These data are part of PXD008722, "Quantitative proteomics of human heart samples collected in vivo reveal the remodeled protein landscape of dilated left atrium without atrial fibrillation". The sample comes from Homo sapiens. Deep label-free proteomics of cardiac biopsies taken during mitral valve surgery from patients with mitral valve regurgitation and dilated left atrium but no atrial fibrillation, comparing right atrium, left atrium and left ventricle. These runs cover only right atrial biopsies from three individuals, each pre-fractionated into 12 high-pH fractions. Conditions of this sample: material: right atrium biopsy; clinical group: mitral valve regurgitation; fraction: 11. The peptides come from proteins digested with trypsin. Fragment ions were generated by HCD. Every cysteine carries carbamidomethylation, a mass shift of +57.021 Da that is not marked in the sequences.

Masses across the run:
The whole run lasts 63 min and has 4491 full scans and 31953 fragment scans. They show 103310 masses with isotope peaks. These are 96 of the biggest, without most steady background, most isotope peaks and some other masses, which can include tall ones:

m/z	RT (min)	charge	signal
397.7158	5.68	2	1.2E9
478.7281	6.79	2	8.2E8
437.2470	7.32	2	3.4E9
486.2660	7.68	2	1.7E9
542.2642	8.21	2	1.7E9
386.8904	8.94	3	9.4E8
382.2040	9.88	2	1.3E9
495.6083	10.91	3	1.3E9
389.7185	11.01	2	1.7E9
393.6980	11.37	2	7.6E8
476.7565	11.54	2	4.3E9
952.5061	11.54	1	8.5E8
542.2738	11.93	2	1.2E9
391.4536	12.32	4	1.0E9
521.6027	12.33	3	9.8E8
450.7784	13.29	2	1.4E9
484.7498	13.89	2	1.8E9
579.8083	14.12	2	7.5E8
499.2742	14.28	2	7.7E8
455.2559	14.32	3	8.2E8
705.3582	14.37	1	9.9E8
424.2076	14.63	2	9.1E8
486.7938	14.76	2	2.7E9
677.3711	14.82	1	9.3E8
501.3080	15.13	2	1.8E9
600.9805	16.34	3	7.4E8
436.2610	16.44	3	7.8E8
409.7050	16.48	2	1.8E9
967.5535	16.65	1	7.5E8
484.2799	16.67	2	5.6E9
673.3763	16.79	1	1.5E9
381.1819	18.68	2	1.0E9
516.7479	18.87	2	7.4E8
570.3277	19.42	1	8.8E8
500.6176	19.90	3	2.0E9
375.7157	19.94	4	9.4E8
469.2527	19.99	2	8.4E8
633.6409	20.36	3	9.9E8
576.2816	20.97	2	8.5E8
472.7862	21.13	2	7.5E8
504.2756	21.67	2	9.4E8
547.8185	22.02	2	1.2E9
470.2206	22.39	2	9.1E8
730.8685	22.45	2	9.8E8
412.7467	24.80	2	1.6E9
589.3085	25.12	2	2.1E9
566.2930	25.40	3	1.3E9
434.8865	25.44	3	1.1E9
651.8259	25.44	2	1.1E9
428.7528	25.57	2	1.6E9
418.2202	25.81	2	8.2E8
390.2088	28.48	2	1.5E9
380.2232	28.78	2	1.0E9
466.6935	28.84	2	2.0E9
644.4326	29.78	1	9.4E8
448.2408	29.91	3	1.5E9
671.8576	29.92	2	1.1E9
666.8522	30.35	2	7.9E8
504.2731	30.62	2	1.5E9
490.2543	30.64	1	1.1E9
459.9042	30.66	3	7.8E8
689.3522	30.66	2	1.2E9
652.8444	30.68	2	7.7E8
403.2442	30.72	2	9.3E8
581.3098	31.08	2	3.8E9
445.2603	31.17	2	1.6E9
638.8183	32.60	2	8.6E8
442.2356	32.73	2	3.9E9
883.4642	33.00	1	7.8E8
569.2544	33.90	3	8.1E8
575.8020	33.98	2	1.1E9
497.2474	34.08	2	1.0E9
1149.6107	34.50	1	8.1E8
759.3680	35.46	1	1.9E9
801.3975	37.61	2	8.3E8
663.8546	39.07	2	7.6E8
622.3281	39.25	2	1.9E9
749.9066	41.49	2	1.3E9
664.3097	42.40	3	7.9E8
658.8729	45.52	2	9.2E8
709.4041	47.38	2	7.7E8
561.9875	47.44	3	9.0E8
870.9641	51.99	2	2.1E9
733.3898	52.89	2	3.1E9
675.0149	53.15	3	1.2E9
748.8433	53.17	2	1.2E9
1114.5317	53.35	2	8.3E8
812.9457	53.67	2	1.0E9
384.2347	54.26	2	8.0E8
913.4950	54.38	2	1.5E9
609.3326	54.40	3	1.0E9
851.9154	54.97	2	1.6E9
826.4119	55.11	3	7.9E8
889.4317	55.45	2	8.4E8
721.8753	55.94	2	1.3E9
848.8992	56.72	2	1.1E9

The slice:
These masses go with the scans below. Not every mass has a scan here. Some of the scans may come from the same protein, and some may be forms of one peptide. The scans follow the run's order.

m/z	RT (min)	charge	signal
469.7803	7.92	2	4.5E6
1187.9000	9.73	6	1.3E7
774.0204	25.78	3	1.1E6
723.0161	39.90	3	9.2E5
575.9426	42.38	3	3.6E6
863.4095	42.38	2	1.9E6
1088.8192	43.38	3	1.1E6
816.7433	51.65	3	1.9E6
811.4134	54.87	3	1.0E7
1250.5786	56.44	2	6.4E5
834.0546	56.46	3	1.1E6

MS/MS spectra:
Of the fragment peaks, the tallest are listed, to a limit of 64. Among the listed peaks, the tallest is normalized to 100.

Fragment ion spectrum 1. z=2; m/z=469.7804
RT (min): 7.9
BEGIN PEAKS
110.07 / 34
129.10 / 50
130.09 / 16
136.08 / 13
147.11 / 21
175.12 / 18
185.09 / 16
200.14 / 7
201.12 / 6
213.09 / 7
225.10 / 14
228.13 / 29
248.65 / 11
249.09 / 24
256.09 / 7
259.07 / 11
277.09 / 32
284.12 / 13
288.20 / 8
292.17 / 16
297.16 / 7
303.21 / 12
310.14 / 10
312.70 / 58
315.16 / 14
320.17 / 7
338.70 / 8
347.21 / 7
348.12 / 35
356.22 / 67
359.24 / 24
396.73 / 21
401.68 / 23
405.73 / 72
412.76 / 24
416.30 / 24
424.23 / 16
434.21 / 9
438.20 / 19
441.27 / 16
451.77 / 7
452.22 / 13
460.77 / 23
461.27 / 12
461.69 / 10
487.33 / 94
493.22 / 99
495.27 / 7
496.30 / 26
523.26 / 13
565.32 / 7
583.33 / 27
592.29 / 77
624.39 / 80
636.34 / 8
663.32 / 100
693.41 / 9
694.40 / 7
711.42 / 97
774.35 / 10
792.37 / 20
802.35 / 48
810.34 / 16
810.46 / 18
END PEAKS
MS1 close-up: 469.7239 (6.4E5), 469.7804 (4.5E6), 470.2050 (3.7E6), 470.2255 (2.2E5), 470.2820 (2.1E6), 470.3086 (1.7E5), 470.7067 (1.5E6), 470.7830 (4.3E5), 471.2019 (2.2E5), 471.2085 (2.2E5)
Suggested sequence: GGLSHALRK
ID confidence: 99%
Annotation:
110.07 Imm-H
129.10 y1-H2O
130.09 y1-NH3
147.11 y1
200.14 a3
201.12 internal-LS
225.10 internal-SH
228.13 b3
297.16 b4-H2O
303.21 y2
312.70 y5(2+)
315.16 b4
347.21 y6-H2O(2+)
356.22 y6(2+)
396.73 b8(2+)
412.76 y7(2+)
416.30 y3
424.23 a5
434.21 b5-H2O
441.27 y8(2+)
452.22 b5
460.77 precursor-H2O(2+)
461.27 precursor-NH3(2+)
487.33 y4
495.27 a6
523.26 b6
624.39 y5
636.34 b7
693.41 y6-H2O
694.40 y6-NH3
711.42 y6
Probable co-eluting peptide: M[+15.9949]EAVGCTR, charge 2, m/z 470.20; its peaks: y1 175.12, b2 277.09, b3 348.12, y4 493.22, y5 592.29, y6 663.32, y7 792.37

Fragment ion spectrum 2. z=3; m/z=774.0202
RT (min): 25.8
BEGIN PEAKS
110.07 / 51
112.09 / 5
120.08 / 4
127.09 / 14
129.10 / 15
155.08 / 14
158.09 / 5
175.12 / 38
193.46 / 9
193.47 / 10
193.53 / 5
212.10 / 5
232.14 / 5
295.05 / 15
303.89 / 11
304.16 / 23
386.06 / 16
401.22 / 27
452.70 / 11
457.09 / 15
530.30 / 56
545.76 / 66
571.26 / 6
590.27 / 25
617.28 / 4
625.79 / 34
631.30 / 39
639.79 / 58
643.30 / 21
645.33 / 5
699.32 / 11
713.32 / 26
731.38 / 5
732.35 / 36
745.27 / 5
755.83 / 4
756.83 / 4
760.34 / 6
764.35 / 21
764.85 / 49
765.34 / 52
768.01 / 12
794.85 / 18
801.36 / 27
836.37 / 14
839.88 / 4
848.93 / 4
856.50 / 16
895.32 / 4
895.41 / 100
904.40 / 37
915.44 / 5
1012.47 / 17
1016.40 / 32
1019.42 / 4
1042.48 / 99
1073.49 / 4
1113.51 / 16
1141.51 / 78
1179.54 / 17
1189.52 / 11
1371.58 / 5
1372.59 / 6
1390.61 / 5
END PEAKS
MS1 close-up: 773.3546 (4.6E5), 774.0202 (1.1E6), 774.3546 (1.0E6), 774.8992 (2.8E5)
Suggested sequence: IEREDGTPNEHFYTPTEER
ID confidence: 99%
Annotation:
110.07 Imm-H
112.09 Imm-R-NH3
120.08 Imm-F
158.09 y1-NH3
175.12 y1
212.10 internal-PN
304.16 y2
571.26 b10(2+)
590.27 y9(2+)
631.30 y5
639.79 b11(2+)
643.30 b5
713.32 b12(2+)
732.35 y6
760.34 y12(2+)
768.01 precursor-H2O(3+)
794.85 b13(2+)
801.36 b7
836.37 b14-H2O(2+)
895.41 y7
1012.47 b9
1042.48 y8
1113.51 a10
1141.51 b10
1179.54 y9

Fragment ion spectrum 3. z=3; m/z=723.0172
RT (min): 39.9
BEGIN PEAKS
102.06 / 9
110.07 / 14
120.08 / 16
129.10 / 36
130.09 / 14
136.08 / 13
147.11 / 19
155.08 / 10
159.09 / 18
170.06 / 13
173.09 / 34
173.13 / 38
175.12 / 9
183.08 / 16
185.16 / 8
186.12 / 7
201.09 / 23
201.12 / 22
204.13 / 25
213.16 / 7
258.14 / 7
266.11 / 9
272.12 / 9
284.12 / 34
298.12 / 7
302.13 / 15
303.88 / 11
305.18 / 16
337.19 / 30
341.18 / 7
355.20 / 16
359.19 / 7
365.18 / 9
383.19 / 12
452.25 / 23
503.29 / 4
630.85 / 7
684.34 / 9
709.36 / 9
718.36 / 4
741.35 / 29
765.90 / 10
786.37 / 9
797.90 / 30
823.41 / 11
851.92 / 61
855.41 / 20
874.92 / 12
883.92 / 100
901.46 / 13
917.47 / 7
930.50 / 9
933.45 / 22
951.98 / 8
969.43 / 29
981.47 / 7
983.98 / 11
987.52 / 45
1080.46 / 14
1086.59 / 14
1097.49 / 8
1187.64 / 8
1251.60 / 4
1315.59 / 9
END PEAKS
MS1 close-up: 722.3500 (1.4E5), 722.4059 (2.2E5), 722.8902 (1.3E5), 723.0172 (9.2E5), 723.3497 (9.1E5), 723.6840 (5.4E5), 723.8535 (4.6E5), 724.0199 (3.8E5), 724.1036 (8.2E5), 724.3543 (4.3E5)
Suggested sequence: Q[+0.9840]ATVGDINTERPGM[+15.9949]LDFTGK
ID confidence: 55%
Also possible: Q[+0.9840]ATVGDINTERP[+15.9949]GMLDFTGK, 45%
Positional isomers that this scan does not fully resolve.
Annotation for the leading candidate:
102.06 a1
120.08 Imm-F
129.10 y1-H2O
130.09 y1-NH3
147.11 y1
155.08 internal-PG
173.09 a2
173.13 internal-TV-CO
183.08 b2-H2O
186.12 y2-H2O
201.09 b2
201.12 internal-TV
204.13 y2
258.14 internal-TVG
272.12 internal-VGD
284.12 b3-H2O
302.13 b3
305.18 y3
383.19 b4-H2O
452.25 y4
684.34 y12(2+)
709.36 y13-CH4SO(2+)
741.35 y13(2+)
765.90 y14-CH4SO(2+)
797.90 y14(2+)
823.41 y15-CH4SO(2+)
851.92 y16-CH4SO(2+)
855.41 y15(2+)
874.92 y16-H2O(2+)
883.92 y16(2+)
901.46 y17-CH4SO(2+)
917.47 y9-CH4SO
933.45 y17(2+)
951.98 y18-CH4SO(2+)
981.47 y9
983.98 y18(2+)

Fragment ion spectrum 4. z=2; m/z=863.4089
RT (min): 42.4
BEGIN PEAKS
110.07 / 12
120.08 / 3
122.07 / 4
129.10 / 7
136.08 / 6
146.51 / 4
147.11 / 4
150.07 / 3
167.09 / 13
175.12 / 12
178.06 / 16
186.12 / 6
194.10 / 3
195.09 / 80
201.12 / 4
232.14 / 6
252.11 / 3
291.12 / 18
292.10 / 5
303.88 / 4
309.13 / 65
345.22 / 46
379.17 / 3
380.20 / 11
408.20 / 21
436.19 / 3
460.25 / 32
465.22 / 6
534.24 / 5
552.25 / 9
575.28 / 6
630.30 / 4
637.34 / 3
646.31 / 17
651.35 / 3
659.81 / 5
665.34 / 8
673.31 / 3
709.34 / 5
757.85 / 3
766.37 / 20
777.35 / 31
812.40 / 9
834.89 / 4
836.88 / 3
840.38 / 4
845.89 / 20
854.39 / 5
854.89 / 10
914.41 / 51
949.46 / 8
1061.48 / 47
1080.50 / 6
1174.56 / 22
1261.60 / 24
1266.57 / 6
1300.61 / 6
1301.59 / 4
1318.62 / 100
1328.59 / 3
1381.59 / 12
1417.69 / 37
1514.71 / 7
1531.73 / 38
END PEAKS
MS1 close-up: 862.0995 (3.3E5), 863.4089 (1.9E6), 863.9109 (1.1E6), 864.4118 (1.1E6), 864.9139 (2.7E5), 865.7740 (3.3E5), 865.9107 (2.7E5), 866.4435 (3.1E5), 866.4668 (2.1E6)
Suggested sequence: GHNVGSLFHMADDLGR
ID confidence: 99%
Annotation:
110.07 Imm-H
120.08 Imm-F
167.09 a2
175.12 y1
195.09 b2
201.12 internal-SL
232.14 y2
252.11 internal-HN
291.12 b3-H2O
292.10 b3-NH3
309.13 b3
345.22 y3
380.20 a4
408.20 b4
460.25 y4
465.22 b5
534.24 b6-H2O
552.25 b6
575.28 y5
637.34 a7
646.31 y6
659.81 y12(2+)
665.34 b7
709.34 y13(2+)
757.85 y14-NH3(2+)
766.37 y14(2+)
777.35 y7
812.40 b8
834.89 y15(2+)
854.89 precursor-NH3(2+)
914.41 y8
949.46 b9
1061.48 y9
1080.50 b10
1174.56 y10
1261.60 y11
1266.57 b12
1300.61 y12-H2O
1301.59 y12-NH3
1318.62 y12
1381.59 b13
1417.69 y13
1514.71 y14-NH3
1531.73 y14

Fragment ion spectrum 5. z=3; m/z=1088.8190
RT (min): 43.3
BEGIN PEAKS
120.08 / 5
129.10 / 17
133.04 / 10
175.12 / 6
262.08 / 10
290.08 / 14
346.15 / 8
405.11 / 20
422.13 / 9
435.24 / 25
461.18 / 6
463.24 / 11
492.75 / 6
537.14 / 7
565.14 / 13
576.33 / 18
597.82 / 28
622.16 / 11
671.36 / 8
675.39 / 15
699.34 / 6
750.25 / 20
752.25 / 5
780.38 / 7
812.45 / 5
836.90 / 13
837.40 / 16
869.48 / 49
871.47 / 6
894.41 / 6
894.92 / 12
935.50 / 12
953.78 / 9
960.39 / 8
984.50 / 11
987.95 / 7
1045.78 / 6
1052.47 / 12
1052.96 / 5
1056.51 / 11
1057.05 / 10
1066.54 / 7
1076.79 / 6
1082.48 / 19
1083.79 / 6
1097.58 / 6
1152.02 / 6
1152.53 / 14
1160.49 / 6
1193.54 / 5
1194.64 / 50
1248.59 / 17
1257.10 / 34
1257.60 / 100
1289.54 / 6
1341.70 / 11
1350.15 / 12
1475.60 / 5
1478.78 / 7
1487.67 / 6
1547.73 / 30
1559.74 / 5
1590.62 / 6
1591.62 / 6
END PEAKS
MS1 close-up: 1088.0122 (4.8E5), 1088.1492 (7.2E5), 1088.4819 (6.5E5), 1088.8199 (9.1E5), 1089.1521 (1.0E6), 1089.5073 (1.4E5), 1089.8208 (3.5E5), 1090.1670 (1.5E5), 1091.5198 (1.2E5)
Suggested sequence: CEDCGKPLSIEADDNGCFPLDGHVLCRK with an M+2 precursor
ID confidence: 65%
Also possible: CEDCGKPLSIEADDN[+0.9840]GCFPLDGHVLCRK with an M+1 precursor, 30%
The extra dalton could be deamidation or an isotope peak.
Annotation for the leading candidate:
120.08 Imm-F
129.10 y1-H2O
133.04 a1
262.08 a2
290.08 b2
346.15 internal-CGK
405.11 b3
435.24 y7(2+)
461.18 internal-DCGK
463.24 y3
492.75 y8(2+)
537.14 a4
565.14 b4
576.33 y4
597.82 y10(2+)
622.16 b5
671.36 y11(2+)
675.39 y5
750.25 b6
812.45 y6
836.90 y14(2+)
837.40 y14(2+) M+1
869.48 y7
894.41 y15(2+)
894.92 y15(2+) M+1
960.39 b8
984.50 y8
1082.48 precursor-NH3(3+)
1097.58 y9
1152.02 y20(2+)
1152.53 y20(2+) M+1
1160.49 b10
1194.64 y10
1248.59 y22-NH3(2+)
1257.10 y22(2+)
1257.60 y22(2+) M+1
1289.54 b11
1341.70 y11
1475.60 b13
1590.62 b14
1591.62 b14 M+1

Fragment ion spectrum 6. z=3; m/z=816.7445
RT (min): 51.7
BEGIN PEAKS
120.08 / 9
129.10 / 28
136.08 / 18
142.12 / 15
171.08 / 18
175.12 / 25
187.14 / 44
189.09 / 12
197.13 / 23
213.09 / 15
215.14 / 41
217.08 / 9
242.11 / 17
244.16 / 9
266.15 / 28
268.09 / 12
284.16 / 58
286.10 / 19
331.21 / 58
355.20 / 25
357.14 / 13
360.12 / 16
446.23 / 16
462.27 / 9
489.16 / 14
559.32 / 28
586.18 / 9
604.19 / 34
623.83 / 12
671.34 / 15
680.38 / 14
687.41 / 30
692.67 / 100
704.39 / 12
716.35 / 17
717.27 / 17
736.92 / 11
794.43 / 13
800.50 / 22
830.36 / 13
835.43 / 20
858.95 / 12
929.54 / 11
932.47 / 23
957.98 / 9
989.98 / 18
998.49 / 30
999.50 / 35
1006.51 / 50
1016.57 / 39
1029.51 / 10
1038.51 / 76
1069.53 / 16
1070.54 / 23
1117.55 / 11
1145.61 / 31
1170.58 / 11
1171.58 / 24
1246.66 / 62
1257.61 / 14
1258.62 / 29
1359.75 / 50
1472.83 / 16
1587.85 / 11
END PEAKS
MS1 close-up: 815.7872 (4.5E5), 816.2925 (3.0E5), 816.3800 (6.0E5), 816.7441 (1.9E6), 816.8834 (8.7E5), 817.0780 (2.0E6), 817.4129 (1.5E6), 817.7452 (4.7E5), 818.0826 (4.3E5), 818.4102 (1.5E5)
Suggested sequence: ITSAPDM[+15.9949]EDILTESEIKLDGVR
ID confidence: 99%
Annotation:
171.08 internal-TS-H2O
175.12 y1
187.14 a2
189.09 internal-TS
197.13 b2-H2O
213.09 internal-PD
215.14 b2
217.08 internal-ES
284.16 b3-H2O
331.21 y3
355.20 b4-H2O
360.12 internal-PDM[+15.9949]
446.23 y4
489.16 internal-PDM[+15.9949]E
559.32 y5
604.19 internal-PDM[+15.9949]ED
623.83 y11(2+)
680.38 y12(2+)
687.41 y6
716.35 y19(3+)
717.27 internal-PDM[+15.9949]EDI
736.92 y13(2+)
794.43 y14(2+)
800.50 y7
858.95 y15(2+)
929.54 y8
932.47 y16(2+)
957.98 y17-CH4SO(2+)
989.98 y17(2+)
1006.51 y18-CH4SO(2+)
1016.57 y9
1029.51 y18-H2O(2+)
1038.51 y18(2+)
1117.55 y20(2+)
1145.61 y10
1246.66 y11
1359.75 y12
1472.83 y13
1587.85 y14

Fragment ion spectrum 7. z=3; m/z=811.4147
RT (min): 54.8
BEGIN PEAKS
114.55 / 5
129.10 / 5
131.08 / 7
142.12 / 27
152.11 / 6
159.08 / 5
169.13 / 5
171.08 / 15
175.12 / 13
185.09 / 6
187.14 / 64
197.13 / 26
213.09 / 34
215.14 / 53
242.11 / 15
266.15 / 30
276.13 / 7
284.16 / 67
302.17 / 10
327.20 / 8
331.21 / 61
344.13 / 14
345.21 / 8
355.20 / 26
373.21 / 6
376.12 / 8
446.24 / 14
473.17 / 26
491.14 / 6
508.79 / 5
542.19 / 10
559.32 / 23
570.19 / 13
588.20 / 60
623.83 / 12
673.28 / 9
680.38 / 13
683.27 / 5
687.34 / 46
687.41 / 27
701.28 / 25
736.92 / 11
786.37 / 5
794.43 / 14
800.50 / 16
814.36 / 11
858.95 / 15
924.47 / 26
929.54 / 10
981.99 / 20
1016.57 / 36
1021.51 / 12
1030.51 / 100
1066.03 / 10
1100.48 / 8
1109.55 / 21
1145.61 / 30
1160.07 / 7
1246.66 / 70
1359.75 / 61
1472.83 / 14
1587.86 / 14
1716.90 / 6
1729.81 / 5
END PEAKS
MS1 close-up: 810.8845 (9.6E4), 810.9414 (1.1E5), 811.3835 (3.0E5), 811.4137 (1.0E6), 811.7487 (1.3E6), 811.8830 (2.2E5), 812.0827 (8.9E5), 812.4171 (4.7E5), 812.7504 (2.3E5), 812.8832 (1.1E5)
Relative to scan 6, this peptide measures about 15.99 Da lighter. Recurring here: scan 6's y11(2+), y12, y12(2+), y13, y13(2+), y14, y14(2+) and y15(2+). Shifted by that mass, divided by the ion's charge: scan 6's y16(2+) to 924.47, y17(2+) to 981.99, y18(2+) to 1030.51, y20(2+) to 1109.55.
Suggested sequence: ITSAPDMEDILTESEIKLDGVR
ID confidence: 99%
Annotation:
131.08 internal-SA-CO
159.08 internal-SA
175.12 y1
185.09 internal-PD-CO
187.14 a2
197.13 b2-H2O
213.09 internal-PD
215.14 b2
284.16 b3-H2O
302.17 b3
331.21 y3
344.13 internal-PDM
345.21 a4
355.20 b4-H2O
373.21 b4
376.12 internal-DME
446.24 y4
473.17 internal-PDME
491.14 internal-DMED
508.79 y9(2+)
559.32 y5
588.20 internal-PDMED
623.83 y11(2+)
680.38 y12(2+)
687.41 y6
701.28 internal-PDMEDI
736.92 y13(2+)
794.43 y14(2+)
800.50 y7
858.95 y15(2+)
924.47 y16(2+)
929.54 y8
981.99 y17(2+)
1016.57 y9
1021.51 y18-H2O(2+)
1030.51 y18(2+)
1066.03 y19(2+)
1109.55 y20(2+)
1145.61 y10
1160.07 y21(2+)
1246.66 y11
1359.75 y12
1472.83 y13
1587.86 y14
1716.90 y15

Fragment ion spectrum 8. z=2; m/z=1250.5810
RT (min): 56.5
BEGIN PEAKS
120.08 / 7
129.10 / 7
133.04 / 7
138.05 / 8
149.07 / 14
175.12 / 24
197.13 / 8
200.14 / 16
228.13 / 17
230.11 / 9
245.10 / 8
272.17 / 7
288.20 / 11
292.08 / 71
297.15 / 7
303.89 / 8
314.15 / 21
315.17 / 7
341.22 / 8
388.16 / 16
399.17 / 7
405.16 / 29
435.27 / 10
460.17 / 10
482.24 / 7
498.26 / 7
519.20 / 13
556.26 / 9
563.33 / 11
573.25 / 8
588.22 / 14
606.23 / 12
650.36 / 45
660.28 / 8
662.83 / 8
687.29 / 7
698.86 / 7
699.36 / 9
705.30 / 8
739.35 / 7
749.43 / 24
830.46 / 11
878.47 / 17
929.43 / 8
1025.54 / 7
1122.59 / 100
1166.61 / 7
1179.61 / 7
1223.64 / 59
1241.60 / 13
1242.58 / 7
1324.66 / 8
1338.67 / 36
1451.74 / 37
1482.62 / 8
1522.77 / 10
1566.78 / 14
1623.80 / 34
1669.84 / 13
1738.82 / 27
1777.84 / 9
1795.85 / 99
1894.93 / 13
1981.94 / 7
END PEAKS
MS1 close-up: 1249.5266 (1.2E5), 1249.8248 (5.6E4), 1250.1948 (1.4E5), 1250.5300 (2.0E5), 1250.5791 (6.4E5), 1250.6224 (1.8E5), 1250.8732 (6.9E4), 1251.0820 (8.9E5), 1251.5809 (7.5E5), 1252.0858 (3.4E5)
Suggested sequence: MCINSVGN[+0.9840]GDIDTPFEVSQFLR
ID confidence: 99%
Annotation:
120.08 Imm-F
133.04 Imm-C(cam)
175.12 y1
200.14 internal-IN-CO
228.13 internal-IN
288.20 y2
292.08 b2
297.15 internal-INS-H2O
315.17 internal-INS
388.16 internal-CIN
405.16 b3
435.27 y3
519.20 b4
563.33 y4
588.22 b5-H2O
606.23 b5
650.36 y5
687.29 b6-H2O
705.30 b6
749.43 y6
878.47 y7
1025.54 y8
1122.59 y9
1223.64 y10
1338.67 y11
1451.74 y12
1566.78 y13
1623.80 y14
1738.82 y15
1777.84 y16-H2O
1795.85 y16
1894.93 y17
1981.94 y18

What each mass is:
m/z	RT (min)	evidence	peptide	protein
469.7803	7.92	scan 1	GGLSHALRK	TBC1D15
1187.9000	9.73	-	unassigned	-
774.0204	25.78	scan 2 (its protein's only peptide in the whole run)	IEREDGTPNEHFYTPTEER	TTN (rests on one peptide)
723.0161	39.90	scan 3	Q[+0.9840]ATVGDINTERPGM[+15.9949]LDFTGK (site uncertain)	DBI
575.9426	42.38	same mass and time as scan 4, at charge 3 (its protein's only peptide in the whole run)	GHNVGSLFHMADDLGR	DMD (or a close relative) (rests on one peptide)
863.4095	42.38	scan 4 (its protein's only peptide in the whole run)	GHNVGSLFHMADDLGR	DMD (or a close relative) (rests on one peptide)
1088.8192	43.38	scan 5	CEDCGKPLSIEADDNGCFPLDGHVLCRK with an M+2 precursor (uncertain)	ZYX
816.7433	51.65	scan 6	ITSAPDM[+15.9949]EDILTESEIKLDGVR	TSNAX
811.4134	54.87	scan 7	ITSAPDMEDILTESEIKLDGVR	TSNAX
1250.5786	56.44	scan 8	MCINSVGN[+0.9840]GDIDTPFEVSQFLR	TSNAX
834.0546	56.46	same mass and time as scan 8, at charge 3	MCINSVGN[+0.9840]GDIDTPFEVSQFLR	TSNAX

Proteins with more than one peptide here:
- Scans 6, 7 and 8: 2 peptides of Translin-associated protein X (TSNAX, Q99598). These scans cover residues 77-98 and 201-222 of its 290 residues.